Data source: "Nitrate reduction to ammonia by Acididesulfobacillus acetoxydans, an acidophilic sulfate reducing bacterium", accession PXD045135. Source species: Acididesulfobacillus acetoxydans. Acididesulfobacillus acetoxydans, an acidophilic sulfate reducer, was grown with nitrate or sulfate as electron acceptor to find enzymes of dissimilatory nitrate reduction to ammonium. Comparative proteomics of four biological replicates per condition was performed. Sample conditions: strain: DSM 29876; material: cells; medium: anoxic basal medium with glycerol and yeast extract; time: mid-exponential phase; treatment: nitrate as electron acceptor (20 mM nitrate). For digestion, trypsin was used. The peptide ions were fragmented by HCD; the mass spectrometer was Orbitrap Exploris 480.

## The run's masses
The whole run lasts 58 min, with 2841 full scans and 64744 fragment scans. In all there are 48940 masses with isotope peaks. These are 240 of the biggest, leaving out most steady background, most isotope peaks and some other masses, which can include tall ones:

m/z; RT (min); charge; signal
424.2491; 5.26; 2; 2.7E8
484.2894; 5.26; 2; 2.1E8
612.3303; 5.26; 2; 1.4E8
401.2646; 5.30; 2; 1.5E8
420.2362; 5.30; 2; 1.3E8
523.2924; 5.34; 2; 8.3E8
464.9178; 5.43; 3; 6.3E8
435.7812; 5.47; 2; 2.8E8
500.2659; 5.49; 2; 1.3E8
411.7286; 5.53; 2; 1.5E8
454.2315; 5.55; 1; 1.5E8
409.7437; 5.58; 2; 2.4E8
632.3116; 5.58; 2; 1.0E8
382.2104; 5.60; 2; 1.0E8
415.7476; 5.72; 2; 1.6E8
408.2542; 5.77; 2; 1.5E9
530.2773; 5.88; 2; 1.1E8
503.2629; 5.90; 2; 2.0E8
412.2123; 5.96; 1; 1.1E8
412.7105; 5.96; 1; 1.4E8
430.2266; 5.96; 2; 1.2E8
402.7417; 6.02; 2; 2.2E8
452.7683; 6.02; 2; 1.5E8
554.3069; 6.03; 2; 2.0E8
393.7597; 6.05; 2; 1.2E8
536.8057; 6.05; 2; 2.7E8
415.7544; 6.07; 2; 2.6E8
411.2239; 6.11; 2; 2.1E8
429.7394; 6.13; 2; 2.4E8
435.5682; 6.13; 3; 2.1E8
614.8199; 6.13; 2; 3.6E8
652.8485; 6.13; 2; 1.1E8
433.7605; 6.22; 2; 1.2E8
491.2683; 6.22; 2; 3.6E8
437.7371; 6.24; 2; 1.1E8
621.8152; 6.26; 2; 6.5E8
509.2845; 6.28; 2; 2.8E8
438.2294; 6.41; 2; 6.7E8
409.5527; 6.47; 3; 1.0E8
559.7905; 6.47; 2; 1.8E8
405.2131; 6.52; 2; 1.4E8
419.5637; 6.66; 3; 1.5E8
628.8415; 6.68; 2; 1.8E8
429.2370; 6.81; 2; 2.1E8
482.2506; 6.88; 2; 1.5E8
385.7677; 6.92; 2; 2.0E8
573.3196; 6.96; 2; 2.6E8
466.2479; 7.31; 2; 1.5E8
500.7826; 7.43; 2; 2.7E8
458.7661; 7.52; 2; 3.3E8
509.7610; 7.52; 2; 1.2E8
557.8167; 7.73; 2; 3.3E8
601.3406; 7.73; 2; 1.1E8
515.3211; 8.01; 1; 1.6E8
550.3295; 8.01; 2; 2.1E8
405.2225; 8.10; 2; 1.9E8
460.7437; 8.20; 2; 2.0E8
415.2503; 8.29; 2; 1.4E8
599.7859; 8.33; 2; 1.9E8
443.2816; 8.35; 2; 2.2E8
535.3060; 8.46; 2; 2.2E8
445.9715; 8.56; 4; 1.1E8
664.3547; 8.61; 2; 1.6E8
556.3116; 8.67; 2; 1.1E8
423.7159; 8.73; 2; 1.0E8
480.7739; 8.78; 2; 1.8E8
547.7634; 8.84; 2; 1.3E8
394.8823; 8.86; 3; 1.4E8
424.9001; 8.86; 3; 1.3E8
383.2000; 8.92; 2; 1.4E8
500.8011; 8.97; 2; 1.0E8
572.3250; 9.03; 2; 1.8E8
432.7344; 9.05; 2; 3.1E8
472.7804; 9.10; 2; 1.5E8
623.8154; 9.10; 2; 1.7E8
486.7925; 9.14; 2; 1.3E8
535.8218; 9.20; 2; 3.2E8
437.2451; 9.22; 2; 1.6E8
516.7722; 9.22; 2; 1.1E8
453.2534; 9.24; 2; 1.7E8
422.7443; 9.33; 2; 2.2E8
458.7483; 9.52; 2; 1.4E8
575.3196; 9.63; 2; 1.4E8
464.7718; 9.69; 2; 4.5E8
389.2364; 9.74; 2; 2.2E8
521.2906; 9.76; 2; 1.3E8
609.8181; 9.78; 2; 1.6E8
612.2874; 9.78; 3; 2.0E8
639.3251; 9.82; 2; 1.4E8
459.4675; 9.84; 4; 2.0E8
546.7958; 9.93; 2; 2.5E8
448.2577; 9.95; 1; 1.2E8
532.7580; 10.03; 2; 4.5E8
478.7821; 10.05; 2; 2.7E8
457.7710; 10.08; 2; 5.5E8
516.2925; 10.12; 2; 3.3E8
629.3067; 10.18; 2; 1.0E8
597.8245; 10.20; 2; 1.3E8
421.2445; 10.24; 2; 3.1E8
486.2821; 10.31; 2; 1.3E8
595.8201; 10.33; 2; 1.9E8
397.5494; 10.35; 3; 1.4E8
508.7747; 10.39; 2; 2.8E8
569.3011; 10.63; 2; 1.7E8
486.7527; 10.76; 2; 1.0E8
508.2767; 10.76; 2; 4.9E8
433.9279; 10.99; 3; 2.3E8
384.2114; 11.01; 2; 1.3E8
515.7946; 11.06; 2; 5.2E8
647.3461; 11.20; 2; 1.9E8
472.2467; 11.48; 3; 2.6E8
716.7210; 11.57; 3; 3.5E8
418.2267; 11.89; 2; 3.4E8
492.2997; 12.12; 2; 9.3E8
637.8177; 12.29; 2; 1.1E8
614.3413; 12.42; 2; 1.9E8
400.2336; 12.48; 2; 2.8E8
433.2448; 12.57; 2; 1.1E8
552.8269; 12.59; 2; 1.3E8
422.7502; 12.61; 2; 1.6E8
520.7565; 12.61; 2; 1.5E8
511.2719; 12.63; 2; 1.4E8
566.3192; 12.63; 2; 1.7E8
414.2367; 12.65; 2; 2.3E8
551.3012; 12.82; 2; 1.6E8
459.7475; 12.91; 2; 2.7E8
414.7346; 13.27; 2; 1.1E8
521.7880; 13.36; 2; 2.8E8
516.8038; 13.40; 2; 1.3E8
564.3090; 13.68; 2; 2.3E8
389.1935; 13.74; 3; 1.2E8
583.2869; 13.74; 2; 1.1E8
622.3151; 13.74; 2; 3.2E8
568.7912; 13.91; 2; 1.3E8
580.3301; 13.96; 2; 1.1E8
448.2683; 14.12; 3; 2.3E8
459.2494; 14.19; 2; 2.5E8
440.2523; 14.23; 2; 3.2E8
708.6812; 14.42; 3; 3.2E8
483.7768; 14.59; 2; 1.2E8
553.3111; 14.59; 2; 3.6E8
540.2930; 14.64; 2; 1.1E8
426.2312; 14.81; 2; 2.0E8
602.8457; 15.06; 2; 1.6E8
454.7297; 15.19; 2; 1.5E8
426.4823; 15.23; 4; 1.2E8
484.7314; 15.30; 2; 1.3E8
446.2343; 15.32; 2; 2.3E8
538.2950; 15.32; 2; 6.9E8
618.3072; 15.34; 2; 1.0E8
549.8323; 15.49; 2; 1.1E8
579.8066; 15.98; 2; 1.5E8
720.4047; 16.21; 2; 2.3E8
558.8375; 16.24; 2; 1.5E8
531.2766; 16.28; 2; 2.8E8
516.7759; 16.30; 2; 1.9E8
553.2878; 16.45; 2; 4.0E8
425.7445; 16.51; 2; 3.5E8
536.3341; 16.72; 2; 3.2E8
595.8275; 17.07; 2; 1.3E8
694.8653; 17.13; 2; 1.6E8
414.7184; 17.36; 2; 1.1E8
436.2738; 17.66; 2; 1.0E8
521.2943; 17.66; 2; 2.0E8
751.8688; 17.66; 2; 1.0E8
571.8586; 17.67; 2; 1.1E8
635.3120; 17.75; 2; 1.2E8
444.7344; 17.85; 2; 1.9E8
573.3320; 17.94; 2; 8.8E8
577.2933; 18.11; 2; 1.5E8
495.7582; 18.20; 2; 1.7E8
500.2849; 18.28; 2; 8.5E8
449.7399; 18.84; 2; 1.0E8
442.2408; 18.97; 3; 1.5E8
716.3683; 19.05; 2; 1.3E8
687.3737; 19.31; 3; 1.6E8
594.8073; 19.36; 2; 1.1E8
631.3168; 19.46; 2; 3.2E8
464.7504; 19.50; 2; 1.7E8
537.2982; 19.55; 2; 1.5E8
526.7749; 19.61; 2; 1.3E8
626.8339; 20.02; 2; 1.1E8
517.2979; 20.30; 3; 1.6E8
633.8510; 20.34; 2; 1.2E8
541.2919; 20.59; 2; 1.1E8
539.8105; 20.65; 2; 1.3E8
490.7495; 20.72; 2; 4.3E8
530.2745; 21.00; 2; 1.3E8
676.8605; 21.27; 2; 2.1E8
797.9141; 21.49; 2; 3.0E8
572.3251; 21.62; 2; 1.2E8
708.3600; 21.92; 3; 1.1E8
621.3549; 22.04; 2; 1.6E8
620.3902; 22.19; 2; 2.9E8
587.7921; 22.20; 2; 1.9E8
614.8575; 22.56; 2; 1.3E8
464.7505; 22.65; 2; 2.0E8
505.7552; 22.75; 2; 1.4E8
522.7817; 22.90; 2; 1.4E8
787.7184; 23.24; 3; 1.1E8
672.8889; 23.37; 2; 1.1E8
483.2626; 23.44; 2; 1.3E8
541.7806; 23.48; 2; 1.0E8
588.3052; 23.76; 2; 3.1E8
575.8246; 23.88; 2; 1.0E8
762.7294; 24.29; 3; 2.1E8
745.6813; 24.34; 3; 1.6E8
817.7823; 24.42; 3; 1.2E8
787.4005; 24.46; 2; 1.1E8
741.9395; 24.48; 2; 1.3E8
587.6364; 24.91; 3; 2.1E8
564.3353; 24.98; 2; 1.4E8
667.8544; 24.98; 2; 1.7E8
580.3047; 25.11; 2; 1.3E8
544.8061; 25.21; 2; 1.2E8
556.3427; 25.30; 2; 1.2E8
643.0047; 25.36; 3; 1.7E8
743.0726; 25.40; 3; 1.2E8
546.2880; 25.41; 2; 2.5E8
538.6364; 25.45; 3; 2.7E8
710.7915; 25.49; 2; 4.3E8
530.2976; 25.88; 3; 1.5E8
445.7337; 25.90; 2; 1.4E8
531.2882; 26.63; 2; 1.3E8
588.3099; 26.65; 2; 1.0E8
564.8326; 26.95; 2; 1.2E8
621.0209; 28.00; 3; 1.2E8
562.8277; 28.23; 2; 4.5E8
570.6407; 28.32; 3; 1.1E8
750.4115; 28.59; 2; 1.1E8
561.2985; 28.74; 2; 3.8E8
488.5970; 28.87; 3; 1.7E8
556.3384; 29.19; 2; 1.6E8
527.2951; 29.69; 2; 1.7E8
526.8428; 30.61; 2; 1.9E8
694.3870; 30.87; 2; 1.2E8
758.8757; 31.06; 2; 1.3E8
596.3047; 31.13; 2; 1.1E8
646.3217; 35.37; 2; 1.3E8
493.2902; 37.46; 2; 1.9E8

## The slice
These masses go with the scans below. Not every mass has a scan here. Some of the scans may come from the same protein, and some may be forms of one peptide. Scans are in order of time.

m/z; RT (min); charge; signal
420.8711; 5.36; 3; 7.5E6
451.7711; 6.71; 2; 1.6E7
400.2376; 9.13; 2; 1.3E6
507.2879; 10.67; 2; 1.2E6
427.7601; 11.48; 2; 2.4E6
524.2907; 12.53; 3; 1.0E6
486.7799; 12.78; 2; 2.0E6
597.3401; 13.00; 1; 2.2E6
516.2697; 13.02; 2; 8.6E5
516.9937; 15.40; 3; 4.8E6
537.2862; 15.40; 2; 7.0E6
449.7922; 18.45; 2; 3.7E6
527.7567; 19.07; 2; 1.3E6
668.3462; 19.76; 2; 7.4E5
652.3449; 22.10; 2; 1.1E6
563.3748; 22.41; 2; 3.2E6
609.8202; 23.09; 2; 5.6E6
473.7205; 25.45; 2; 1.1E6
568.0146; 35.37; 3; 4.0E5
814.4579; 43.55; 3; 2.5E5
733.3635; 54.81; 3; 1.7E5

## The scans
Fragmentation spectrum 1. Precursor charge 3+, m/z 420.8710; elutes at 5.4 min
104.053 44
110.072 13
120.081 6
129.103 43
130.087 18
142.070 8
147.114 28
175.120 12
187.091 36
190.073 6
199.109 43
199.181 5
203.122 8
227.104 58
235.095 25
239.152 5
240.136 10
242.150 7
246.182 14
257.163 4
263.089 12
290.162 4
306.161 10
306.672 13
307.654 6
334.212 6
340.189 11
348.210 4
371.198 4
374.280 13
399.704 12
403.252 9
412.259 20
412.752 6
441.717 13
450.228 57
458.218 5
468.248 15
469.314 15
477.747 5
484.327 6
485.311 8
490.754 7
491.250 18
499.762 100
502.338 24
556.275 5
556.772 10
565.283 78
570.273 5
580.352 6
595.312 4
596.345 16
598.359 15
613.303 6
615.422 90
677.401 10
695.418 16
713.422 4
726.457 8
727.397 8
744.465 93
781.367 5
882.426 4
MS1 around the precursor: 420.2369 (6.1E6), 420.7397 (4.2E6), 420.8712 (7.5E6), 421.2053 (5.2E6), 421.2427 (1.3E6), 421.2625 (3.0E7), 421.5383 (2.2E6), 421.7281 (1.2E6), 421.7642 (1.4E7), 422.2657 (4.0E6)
Labelled peaks:
104.053	immonium M
110.072	immonium H
175.120	y1
235.095	a2
263.089	b2
306.672	y5^2
399.704	y7^2
441.717	y8-17^2
450.228	y8^2
490.754	y9-18^2
491.250	y9-17^2
499.762	y9^2
556.275	y10-18^2
556.772	y10-17^2
565.283	y10^2
595.312	y5-17
781.367	y7-17
882.426	y8-17
Top candidate: MMVTGEHSGRR
Conf.: confident, 99%
Lower-ranked matches: none

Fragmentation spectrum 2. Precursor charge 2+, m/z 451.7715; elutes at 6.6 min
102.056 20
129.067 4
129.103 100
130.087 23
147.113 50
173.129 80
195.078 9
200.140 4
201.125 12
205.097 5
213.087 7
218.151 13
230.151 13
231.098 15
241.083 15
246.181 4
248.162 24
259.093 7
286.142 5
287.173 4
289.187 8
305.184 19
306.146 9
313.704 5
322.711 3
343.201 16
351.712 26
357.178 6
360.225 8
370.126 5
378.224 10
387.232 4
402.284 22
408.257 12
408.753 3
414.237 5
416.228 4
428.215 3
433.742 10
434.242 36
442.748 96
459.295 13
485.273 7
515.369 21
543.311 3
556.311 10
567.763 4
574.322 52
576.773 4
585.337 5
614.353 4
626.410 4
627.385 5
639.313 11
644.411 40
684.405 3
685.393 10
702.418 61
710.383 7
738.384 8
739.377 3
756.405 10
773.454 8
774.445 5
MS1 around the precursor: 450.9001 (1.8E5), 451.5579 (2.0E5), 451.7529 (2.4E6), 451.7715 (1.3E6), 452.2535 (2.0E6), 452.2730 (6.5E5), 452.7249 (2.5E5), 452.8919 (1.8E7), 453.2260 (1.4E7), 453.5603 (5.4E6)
Labelled peaks:
129.103	y1-18
130.087	y1-17
147.113	y1
173.129	a2
200.140	y2-18
201.125	b2
218.151	y2
230.151	y5^2
286.142	int DVA
289.187	y3
343.201	b7^2
351.712	y7^2
357.178	int DVAA
360.225	y4
408.257	y8^2
414.237	int KDVA
459.295	y5
543.311	b5
556.311	y6-18
574.322	y6
614.353	b6
684.405	y7-18
685.393	b7
702.418	y7
Top candidate: SLKDVAAAK
Conf.: confident, 99%
Lower-ranked matches: none

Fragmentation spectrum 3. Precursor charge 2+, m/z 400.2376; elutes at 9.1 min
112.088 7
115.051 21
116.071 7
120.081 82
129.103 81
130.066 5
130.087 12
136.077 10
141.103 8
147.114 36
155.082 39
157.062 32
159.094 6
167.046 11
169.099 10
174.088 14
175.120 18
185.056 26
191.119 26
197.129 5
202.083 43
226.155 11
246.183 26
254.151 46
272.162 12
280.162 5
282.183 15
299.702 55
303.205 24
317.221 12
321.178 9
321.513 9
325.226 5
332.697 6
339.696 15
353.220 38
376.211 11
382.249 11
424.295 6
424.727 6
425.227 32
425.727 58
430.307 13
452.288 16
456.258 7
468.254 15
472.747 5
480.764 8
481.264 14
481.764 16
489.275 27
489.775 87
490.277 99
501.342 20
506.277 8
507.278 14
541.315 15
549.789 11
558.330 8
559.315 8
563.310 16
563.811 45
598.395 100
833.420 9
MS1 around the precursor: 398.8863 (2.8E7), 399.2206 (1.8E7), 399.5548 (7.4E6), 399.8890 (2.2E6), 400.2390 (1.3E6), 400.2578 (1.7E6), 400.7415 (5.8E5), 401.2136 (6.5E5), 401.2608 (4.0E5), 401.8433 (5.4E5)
Labelled peaks:
129.103	y1-18
130.087	y1-17
147.114	y1
174.088	a2
185.056	b2-17
202.083	b2
246.183	y2
282.183	int PAL
299.702	y6^2
317.221	y3
353.220	int PALA
430.307	y4
452.288	int PALAV
501.342	y5
598.395	y6
Top candidate: SNPALAVK
Conf.: confident, 99%
Lower-ranked matches: none

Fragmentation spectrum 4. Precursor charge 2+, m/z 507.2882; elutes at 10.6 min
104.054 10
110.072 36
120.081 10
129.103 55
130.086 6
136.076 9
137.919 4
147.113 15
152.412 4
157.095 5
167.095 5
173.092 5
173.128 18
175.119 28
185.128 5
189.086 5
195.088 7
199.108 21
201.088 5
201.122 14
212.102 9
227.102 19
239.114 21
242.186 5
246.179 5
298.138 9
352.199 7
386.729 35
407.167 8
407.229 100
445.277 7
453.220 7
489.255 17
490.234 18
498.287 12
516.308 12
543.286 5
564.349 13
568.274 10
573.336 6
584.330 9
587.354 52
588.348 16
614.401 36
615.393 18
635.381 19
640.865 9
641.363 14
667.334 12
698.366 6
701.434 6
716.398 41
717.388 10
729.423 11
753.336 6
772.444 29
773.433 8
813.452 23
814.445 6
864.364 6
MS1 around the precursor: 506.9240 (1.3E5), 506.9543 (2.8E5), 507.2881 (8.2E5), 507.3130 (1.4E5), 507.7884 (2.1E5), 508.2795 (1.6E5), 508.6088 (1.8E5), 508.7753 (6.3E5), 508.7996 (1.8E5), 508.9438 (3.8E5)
Labelled peaks:
129.103	y1-18
130.086	y1-17
147.113	y1
173.128	a2
201.122	b2
246.179	y2
298.138	int PEA
407.229	y8^2
445.277	y4
498.287	prec-18^2
516.308	y5
568.274	int PEAAAQ
587.354	y6
716.398	y7
813.452	y8
Top candidate: LSPEAAAQVK
Conf.: confident, 99%
Lower-ranked matches: none

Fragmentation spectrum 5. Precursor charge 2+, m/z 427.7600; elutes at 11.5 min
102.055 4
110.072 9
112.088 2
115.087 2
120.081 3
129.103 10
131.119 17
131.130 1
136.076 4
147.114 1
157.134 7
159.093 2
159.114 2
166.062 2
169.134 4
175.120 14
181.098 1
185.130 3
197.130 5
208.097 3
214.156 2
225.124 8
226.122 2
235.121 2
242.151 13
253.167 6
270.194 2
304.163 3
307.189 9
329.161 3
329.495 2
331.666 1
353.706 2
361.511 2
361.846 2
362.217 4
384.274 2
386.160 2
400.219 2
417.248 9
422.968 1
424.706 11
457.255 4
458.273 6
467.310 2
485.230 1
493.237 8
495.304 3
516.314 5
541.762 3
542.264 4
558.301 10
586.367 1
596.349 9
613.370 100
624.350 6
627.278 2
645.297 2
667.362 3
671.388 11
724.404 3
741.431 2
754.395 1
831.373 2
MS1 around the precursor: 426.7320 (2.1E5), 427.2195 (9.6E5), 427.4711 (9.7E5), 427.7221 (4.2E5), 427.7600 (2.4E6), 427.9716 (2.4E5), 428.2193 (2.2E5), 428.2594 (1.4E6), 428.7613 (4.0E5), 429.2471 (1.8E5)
Labelled peaks:
102.055	immonium E
112.088	immonium R-17
169.134	int PV-28
175.120	y1
197.130	int PV
214.156	a2
225.124	b2-17
226.122	int QP
242.151	b2
304.163	y2
307.189	y5^2
400.219	y3-17
417.248	y3
516.314	y4
596.349	y5-17
613.370	y5
724.404	y6-17
741.431	y6
Top candidate: IQPVIER
Conf.: confident, 99%
Lower-ranked matches: none

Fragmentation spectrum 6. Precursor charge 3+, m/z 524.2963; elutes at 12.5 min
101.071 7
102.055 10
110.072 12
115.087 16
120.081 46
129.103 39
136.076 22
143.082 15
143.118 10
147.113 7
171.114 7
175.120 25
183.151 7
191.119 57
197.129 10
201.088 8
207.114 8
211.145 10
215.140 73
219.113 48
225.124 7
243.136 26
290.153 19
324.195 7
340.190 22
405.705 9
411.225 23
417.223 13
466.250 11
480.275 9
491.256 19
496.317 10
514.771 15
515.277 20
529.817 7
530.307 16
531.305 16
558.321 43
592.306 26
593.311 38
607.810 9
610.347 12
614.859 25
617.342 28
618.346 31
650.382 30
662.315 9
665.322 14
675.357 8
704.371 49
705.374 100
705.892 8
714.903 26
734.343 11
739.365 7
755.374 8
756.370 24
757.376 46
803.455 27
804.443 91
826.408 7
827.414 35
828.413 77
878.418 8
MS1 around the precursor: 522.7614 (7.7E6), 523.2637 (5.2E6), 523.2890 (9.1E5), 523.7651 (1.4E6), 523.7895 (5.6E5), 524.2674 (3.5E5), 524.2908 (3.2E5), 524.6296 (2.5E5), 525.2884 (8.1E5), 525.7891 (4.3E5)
Labelled peaks:
101.071	immonium Q
102.055	immonium E
115.087	a2
143.082	b2
175.120	y1
480.275	y8^2
558.321	y10^2
614.859	y11^2
650.382	y12^2
705.892	y13-18^2
714.903	y13^2
Top candidate: AAEALGVNQSTVVRR
Conf.: probable, 90%
Lower-ranked matches: none
Another precursor seems to contribute: EIVSSLQNR, 2+, precursor 523.29. Ions: b2 243.136, y3 417.223, y4 530.307, y5 617.342, y6 704.371

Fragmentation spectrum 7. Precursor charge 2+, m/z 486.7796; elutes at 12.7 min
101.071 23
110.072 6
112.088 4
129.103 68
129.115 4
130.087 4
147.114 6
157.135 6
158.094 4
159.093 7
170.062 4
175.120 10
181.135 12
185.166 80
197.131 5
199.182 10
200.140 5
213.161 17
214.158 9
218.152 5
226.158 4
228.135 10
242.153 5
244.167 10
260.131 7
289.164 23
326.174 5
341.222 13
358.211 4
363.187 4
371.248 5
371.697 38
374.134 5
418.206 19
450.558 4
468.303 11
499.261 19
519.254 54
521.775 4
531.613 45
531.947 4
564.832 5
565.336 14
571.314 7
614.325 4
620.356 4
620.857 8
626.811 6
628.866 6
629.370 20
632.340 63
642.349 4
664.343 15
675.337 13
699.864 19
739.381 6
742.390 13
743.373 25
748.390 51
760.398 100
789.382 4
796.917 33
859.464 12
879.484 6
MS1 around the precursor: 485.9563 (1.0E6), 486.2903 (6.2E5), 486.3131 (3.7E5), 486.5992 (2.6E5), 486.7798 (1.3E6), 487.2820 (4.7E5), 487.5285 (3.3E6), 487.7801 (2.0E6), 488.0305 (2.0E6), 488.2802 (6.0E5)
Labelled peaks:
101.071	immonium Q
112.088	immonium R-17
129.115	immonium R
158.094	y1-17
175.120	y1
185.166	a2
200.140	int VQ-28
213.161	b2
214.158	int QL-28
228.135	int VQ
242.153	int QL
260.131	y5^2
289.164	y3
341.222	b3
371.697	y7-18^2
418.206	y4
519.254	y5
614.325	y6-18
632.340	y6
742.390	y7-18
743.373	y7-17
760.398	y7
859.464	y8
Top candidate: LVQLTEGGR
Conf.: confident, 99%
Lower-ranked matches: none

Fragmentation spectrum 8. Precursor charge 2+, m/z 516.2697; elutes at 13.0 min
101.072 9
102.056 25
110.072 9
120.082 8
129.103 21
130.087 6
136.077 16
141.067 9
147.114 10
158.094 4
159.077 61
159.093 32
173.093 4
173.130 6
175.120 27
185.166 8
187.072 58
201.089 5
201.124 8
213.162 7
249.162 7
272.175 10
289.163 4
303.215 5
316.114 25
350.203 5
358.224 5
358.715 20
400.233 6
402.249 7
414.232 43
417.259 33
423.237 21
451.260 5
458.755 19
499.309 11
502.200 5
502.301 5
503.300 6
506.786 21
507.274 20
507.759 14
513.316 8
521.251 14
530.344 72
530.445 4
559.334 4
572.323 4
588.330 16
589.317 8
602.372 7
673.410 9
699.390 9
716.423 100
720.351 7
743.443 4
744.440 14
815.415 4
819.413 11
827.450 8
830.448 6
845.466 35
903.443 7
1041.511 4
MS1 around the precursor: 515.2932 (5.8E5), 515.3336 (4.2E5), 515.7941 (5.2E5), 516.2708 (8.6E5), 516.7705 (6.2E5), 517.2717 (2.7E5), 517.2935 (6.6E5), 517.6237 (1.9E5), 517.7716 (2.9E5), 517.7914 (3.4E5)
Labelled peaks:
102.056	immonium E
129.103	y1-18
130.087	y1-17
147.114	y1
159.077	a2
159.093	immonium W
173.093	int AE-28
187.072	b2
201.089	int AE
303.215	y2
316.114	b3
350.203	y5-17^2
358.715	y5^2
400.233	y3-17
414.232	y6-18^2
417.259	y3
423.237	y6^2
458.755	y7^2
502.200	b4
507.759	prec-17^2
513.316	y4-17
530.344	y4
699.390	y5-17
716.423	y5
827.450	y6-18
845.466	y6
Top candidate: DAEWLNRK
Conf.: confident, 99%
Lower-ranked matches: none

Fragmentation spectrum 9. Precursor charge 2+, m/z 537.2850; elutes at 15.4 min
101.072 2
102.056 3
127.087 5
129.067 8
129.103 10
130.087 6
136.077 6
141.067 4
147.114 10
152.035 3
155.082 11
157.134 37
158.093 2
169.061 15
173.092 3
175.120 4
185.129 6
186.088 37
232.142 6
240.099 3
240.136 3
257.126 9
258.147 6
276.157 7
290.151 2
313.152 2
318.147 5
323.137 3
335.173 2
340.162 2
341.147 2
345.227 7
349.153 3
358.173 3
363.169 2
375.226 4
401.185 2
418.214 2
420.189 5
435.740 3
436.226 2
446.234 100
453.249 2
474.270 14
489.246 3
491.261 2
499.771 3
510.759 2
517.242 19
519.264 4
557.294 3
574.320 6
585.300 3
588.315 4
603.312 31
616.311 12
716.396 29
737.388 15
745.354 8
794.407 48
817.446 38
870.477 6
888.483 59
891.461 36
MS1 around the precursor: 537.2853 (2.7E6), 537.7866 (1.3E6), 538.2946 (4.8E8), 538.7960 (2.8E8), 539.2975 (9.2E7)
Labelled peaks:
101.072	immonium Q
102.056	immonium E
158.093	a2
169.061	b2-17
175.120	y1
186.088	b2
232.142	y2
240.099	b3-17
257.126	b3
340.162	b4-18
341.147	b4-17
345.227	y3
358.173	b4
435.740	y8-18^2
453.249	b5-18
474.270	y4
499.771	y9-18^2
585.300	y5-18
603.312	y5
716.396	y6
817.446	y7
870.477	y8-18
888.483	y8
Top candidate: GQATLEEIGR
Conf.: confident, 99%
Lower-ranked matches: none

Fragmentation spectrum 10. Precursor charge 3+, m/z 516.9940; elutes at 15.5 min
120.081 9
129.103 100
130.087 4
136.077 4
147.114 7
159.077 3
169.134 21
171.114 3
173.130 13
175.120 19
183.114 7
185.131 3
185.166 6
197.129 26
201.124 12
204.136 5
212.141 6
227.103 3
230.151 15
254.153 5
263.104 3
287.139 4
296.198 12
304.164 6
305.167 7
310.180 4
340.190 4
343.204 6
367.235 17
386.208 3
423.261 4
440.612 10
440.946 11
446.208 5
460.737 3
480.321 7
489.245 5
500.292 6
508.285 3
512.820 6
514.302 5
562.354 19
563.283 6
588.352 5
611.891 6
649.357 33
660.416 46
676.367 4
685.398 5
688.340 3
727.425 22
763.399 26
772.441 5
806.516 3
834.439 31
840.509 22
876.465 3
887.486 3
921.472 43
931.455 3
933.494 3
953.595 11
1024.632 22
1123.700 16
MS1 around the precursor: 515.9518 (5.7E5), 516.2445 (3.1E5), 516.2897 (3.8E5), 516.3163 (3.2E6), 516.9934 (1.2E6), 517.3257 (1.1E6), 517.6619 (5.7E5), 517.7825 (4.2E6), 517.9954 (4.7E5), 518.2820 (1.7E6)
Labelled peaks:
129.103	y1-18
130.087	y1-17
147.114	y1
204.136	y2
212.141	b2-18
230.151	b2
296.198	int PVV
310.180	b3-17
367.235	int PVVA
440.612	y13^3
440.946	y13^3 iso1
480.321	int PVVAI
512.820	y10^2
514.302	y5
562.354	y11^2
611.891	y12^2
660.416	y13^2
727.425	y7
840.509	y8
953.595	y9
1024.632	y10
1123.700	y11
Top candidate: TKPVVAILGRPNVGK
Conf.: confident, 99%
Lower-ranked matches: none

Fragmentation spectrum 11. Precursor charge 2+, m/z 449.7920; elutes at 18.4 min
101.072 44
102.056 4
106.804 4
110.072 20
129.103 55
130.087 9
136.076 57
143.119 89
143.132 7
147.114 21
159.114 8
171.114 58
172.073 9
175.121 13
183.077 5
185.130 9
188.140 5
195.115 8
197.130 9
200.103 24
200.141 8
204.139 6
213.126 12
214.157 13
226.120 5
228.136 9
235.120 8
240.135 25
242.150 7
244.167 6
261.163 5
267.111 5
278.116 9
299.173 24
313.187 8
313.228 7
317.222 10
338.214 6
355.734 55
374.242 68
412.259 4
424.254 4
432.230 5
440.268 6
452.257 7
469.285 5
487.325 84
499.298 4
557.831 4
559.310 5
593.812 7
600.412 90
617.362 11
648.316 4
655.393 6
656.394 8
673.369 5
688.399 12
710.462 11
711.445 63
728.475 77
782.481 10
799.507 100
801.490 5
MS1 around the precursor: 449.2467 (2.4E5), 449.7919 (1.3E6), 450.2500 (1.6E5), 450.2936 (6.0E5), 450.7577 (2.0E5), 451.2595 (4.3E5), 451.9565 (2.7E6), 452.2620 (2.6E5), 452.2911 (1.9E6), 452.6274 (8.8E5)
Labelled peaks:
101.072	immonium Q
129.103	y1-18
130.087	y1-17
143.119	a2
147.114	y1
171.114	b2
200.103	int AQ
214.157	int QI-28
228.136	int IGG
242.150	int QI
244.167	y5^2
299.173	b3
313.187	int AQI
317.222	y3
374.242	y4
412.259	b4
487.325	y5
600.412	y6
711.445	y7-17
728.475	y7
782.481	y8-17
799.507	y8
Top candidate: VAQIIGGLK
Conf.: confident, 99%
Lower-ranked matches: none

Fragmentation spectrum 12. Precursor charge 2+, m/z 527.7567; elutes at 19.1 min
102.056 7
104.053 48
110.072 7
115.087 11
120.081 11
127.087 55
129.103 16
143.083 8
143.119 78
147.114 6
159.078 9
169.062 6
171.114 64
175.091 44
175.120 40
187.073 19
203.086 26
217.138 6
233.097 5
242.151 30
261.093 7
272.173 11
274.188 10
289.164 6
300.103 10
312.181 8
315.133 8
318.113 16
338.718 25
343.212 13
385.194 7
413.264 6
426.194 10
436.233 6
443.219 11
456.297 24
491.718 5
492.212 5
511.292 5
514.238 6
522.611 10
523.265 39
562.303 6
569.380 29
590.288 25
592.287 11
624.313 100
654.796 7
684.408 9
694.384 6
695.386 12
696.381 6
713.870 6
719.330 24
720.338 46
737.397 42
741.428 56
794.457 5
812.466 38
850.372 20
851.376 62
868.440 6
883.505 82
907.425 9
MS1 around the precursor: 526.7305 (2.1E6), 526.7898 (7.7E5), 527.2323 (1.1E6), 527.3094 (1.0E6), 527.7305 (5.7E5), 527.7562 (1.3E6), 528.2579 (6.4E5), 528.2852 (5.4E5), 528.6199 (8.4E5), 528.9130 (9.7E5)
Labelled peaks:
102.056	a1
104.053	immonium M
120.081	immonium F
159.078	a2
169.062	b2-18
175.120	y1
187.073	b2
289.164	y2
300.103	b3-18
318.113	b3
436.233	y3
514.238	b5-18
523.265	y4
624.313	y5
737.397	y6
868.440	y7
Top candidate: EGMITSFNR
Conf.: confident, 99%
Lower-ranked matches: none
Another precursor seems to contribute: AVAAGDILAPR, 2+, precursor 527.31. Ions: b2 171.114, b3 242.151, y2 272.173, y3 343.212, y4 456.297, y5 569.380, y6 684.408, y7 741.428, y8 812.466, y9 883.505

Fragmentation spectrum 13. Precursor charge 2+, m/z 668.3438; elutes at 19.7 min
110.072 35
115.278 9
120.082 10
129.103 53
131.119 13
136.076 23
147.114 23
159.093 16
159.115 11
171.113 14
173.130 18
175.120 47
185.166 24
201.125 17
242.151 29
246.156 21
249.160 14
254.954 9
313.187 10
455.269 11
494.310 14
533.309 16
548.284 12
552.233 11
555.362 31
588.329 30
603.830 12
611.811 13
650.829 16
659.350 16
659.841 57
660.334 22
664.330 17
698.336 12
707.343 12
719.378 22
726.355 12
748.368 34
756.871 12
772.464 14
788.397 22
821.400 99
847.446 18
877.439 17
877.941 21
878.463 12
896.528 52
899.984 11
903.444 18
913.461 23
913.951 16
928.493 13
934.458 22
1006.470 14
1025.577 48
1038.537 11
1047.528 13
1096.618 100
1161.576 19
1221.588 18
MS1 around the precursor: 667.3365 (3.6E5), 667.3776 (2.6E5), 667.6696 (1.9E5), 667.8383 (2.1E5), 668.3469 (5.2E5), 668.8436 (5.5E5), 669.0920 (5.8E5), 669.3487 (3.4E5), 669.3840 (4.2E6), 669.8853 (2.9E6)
Labelled peaks:
136.076	immonium Y
159.093	immonium W
175.120	y1
249.160	a2
548.284	b4
588.329	y4
611.811	y9^2
659.350	prec-18^2
659.841	prec-17^2
748.368	b6
788.397	y6
903.444	y7
934.458	b7
1047.528	b8
1161.576	b9
Top candidate: LYRDAEWLNR
Conf.: confident, 99%
Lower-ranked matches: none

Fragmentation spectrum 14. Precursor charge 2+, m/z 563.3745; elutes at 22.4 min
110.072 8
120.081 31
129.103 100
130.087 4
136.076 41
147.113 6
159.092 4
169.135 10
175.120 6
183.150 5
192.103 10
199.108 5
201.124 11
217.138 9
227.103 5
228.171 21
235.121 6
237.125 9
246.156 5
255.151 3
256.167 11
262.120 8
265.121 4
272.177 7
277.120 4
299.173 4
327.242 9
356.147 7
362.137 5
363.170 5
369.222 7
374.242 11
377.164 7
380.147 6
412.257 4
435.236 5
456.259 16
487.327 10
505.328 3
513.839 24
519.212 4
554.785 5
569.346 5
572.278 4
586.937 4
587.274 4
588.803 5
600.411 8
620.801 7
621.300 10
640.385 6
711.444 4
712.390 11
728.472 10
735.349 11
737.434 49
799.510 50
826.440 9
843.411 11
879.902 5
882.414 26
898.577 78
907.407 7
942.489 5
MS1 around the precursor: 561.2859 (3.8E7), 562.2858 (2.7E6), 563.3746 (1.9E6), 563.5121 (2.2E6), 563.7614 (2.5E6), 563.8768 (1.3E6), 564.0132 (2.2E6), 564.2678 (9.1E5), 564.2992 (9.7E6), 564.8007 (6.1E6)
Compared with scan 11, this peptide measures about 227.17 Da heavier. The peaks in common include scan 11's y1, y4, y5, y6, y7 and y8.
Labelled peaks:
129.103	y1-18
130.087	y1-17
147.113	y1
228.171	b2
299.173	int VAQ
327.242	b3
374.242	y4
412.257	int VAQI
487.327	y5
505.328	y10-17^2
513.839	y10^2
600.411	y6
711.444	y7-17
728.472	y7
799.510	y8
898.577	y9
Top candidate: VKVAQIIGGLK
Conf.: confident, 99%
Lower-ranked matches: none
Another precursor seems to contribute: GGFEPALPSPR, 2+, precursor 564.30. Ions: y1 175.120, b3 262.120, y4 456.259, y5 569.346, y6 640.385, y7 737.434

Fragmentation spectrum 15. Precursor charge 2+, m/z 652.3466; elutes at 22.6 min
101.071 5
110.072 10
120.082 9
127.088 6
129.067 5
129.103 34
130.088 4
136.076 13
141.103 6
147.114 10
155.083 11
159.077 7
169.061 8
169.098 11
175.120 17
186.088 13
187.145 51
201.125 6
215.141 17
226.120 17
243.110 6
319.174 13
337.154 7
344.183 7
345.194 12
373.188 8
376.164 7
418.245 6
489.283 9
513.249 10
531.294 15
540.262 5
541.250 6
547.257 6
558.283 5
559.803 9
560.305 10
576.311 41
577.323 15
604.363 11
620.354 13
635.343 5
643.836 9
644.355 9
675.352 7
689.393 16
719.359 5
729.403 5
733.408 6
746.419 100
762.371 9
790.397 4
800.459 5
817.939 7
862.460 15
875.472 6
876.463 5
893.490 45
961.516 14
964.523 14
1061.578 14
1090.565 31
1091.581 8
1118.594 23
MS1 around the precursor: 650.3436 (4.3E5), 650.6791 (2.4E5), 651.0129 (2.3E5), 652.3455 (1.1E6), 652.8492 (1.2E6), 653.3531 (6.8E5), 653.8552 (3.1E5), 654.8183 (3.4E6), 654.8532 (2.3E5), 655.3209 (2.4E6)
Labelled peaks:
101.071	immonium Q
120.082	immonium F
127.088	int GP-28
141.103	int PA-28
155.083	int GP
159.077	int SA
169.061	b2-17
169.098	int PA
175.120	y1
186.088	b2
201.125	int IS
226.120	int GPA
243.110	b3
319.174	y3
373.188	int GPAF
418.245	y4
489.283	y5
531.294	y11^2
540.262	b6-18
541.250	b6-17
559.803	y12^2
560.305	y12^2 iso1
576.311	y6
643.836	prec-17^2
689.393	y7
746.419	y8
875.472	y9-18
876.463	y9-17
893.490	y9
964.523	y10
1061.578	y11
1118.594	y12
Top candidate: GQGPAFGISAVSGR
Conf.: confident, 99%
Lower-ranked matches: none
Another precursor seems to contribute: TIEVEEGTSLVK, 2+, precursor 652.85. Ions: y1 147.114, b2 215.141, b3 344.183, y7 733.408, y8 862.460, y10 1090.565

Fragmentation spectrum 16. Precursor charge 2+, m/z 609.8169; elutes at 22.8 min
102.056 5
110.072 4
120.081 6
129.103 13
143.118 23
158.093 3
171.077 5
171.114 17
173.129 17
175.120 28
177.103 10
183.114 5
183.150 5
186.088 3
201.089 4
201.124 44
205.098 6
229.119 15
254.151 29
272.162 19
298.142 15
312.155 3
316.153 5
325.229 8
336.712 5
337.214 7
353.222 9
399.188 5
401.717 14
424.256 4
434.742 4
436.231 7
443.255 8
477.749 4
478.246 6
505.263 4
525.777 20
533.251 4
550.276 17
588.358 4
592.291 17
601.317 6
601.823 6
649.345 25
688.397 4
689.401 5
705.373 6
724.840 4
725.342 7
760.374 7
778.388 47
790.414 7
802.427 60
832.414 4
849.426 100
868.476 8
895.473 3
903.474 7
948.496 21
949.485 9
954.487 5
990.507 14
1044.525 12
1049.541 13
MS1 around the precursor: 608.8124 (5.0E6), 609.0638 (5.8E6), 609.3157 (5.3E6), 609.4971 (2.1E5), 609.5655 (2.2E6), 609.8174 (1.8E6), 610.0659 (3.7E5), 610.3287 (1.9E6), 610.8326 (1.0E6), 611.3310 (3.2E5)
Labelled peaks:
158.093	y1-17
175.120	y1
201.124	a2
229.119	b2
254.151	int LSA-18
272.162	int LSA
298.142	b3-18
316.153	b3
399.188	b4-18
401.717	y7^2
592.291	y5
705.373	y6
802.427	y7
903.474	y8
990.507	y9
Top candidate: DLSTPLSAQMR
Conf.: confident, 99%
Lower-ranked matches: none

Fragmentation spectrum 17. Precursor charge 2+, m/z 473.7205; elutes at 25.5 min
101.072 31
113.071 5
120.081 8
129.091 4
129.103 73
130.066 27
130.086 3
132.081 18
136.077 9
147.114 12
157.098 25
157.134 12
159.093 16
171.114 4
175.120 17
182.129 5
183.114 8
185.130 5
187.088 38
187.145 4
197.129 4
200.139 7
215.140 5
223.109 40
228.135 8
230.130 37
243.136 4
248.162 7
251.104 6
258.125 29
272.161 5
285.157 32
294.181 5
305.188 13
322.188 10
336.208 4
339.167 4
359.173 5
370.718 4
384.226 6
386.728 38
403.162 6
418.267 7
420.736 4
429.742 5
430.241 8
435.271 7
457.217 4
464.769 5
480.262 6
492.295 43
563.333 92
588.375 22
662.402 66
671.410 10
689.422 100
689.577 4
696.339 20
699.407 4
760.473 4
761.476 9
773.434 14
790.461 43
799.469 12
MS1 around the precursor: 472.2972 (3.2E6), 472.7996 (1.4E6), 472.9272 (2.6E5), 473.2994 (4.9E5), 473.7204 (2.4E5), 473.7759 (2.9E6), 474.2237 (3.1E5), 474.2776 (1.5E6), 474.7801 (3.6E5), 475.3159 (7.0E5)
Labelled peaks:
120.081	immonium F
129.103	y1-18
130.086	y1-17
136.077	immonium Y
147.114	y1
159.093	immonium W
223.109	a2
251.104	b2
294.181	y2
480.262	y3
696.339	y5
Top candidate: SYSEWFK
Conf.: probable, 90%
Lower-ranked matches: none
Another precursor seems to contribute: GVQVAGLFR, 2+, precursor 473.78. Ions: b2 157.098, y1 175.120, b3 285.157, y2 322.188, b4 384.226, y3 435.271, y4 492.295, y5 563.333, y6 662.402, y7 790.461

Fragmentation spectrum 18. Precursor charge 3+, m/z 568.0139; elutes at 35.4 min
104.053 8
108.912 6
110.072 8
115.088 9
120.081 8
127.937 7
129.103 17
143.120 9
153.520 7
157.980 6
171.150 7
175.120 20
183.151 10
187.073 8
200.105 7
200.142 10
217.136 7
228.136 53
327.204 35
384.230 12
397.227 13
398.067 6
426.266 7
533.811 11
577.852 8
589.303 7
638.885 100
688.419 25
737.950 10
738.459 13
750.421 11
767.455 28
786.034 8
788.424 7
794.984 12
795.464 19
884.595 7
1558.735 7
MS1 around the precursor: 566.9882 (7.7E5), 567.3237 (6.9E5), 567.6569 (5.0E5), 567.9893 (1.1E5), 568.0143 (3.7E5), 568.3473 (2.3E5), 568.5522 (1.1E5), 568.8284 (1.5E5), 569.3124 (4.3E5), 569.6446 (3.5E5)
Labelled peaks:
175.120	y1
200.142	a2
228.136	b2
327.204	b3
384.230	y6^2
397.227	int PIW
426.266	b4
533.811	y8^2
638.885	y10^2
688.419	y11^2
737.950	y12^2
750.421	y6-17
767.455	y6
794.984	y13^2
Top candidate: LNVVPIWIPPLRER
Conf.: confident, 99%
Lower-ranked matches: none

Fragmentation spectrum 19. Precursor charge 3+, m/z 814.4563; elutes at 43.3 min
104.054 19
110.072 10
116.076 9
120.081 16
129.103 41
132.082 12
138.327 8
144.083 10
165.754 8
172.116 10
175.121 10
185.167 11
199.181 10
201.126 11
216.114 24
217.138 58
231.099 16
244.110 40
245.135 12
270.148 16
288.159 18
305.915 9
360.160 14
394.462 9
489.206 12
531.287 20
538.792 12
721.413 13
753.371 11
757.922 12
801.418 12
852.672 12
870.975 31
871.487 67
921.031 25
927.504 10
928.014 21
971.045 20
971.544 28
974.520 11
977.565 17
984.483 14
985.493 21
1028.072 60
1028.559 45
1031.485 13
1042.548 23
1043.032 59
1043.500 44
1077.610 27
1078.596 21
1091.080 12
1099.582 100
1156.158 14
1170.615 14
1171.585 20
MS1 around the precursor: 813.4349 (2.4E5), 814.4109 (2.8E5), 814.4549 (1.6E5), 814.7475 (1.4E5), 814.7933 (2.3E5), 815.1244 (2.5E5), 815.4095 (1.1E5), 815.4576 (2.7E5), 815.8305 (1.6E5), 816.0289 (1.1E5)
Labelled peaks:
175.121	y1
270.148	b3-18
288.159	b3
531.287	y5
721.413	y13^2
870.975	y16^2
871.487	b9
927.504	y9-17
971.045	y18^2
971.544	y18^2 iso1
1028.072	y19^2
1077.610	y20^2
Top candidate: SSLVNSLLGEERVIVSNIPGTTR
Conf.: probable, 90%
Lower-ranked matches: none

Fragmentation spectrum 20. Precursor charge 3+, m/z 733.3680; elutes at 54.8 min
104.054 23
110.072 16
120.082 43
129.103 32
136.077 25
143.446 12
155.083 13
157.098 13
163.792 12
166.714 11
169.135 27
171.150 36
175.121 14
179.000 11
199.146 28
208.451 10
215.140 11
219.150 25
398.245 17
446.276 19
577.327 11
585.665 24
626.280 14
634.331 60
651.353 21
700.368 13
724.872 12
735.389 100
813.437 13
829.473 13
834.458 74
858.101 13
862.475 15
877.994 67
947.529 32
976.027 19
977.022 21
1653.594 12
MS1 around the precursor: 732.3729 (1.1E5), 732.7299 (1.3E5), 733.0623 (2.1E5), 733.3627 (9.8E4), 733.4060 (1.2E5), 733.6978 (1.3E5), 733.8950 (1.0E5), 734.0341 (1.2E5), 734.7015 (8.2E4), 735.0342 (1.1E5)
Labelled peaks:
104.054	immonium M
171.150	a2
175.121	y1
199.146	b2
215.140	int TL
446.276	y4
735.389	y7
834.458	y8
Top candidate: VVTMMDDMLNTLVTGMGITR
Conf.: probable, 90%
Lower-ranked matches: none

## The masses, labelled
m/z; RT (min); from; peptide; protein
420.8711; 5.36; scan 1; MMVTGEHSGRR; Uncharacterized protein (A0A8S0Y3J8)
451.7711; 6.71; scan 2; SLKDVAAAK; Uncharacterized protein (A0A8S0Y3J8)
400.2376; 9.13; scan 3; SNPALAVK; RmlC-like jelly roll fold (A0A8S0Y3Z5)
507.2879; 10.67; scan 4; LSPEAAAQVK; Uncharacterized protein (A0A8S0Y3J8)
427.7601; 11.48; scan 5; IQPVIER; histidine kinase (A0A8S0Y4C4)
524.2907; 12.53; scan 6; AAEALGVNQSTVVRR; HTH-type transcriptional regulatory protein TyrR (A0A8S0VWR4)
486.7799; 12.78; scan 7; LVQLTEGGR; RmlC-like jelly roll fold (A0A8S0Y3Z5)
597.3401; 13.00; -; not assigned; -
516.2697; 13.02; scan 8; DAEWLNRK; der
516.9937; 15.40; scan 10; TKPVVAILGRPNVGK; der
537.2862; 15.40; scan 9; GQATLEEIGR; Ribosome biogenesis GTPase A (A0A8S0XCP4)
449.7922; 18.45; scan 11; VAQIIGGLK; RmlC-like jelly roll fold (A0A8S0Y3Z5)
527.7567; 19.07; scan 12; EGMITSFNR; HTH-type transcriptional regulatory protein TyrR (A0A8S0VWR4)
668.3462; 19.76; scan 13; LYRDAEWLNR; der
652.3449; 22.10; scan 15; GQGPAFGISAVSGR; Ribosome biogenesis GTPase A (A0A8S0XCP4)
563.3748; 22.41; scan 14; VKVAQIIGGLK; RmlC-like jelly roll fold (A0A8S0Y3Z5)
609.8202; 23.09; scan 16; DLSTPLSAQMR; der
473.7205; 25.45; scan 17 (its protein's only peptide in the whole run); SYSEWFK; HEPN domain protein (A0A8S0Y292) (rests on one peptide)
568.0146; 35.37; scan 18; LNVVPIWIPPLRER; HTH-type transcriptional regulatory protein TyrR (A0A8S0VWR4)
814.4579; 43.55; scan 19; SSLVNSLLGEERVIVSNIPGTTR; der
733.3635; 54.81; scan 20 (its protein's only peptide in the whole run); VVTMMDDMLNTLVTGMGITR; Flagellar hook-associated protein 1 (A0A8S0W5I5) (rests on one peptide)

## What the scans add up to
- Scans 1, 2 and 4: 3 peptides of Uncharacterized protein (DEACI_2487, A0A8S0Y3J8). These scans cover residues 87-95, 234-243 and 252-262 of its 264 residues.
- Scans 3, 7, 11 and 14: 4 peptides of RmlC-like jelly roll fold (DEACI_1730, A0A8S0Y3Z5). These scans cover residues 60-68, 118-125 and 192-202 of its 230 residues.
- Scans 6, 12 and 18: 3 peptides of HTH-type transcriptional regulatory protein TyrR (DEACI_1796, A0A8S0VWR4). These scans cover residues 145-153, 545-558 and 671-685 of its 696 residues.
- Scans 8, 10, 13, 16 and 19: 5 peptides of GTPase Der (der, A0A8S0W3V3). These scans cover residues 4-18, 44-54, 67-77 and 194-216 of its 445 residues.
- Scans 9 and 15: 2 peptides of Ribosome biogenesis GTPase A (DEACI_0885, A0A8S0XCP4). These scans cover residues 77-90 and 227-236 of its 273 residues.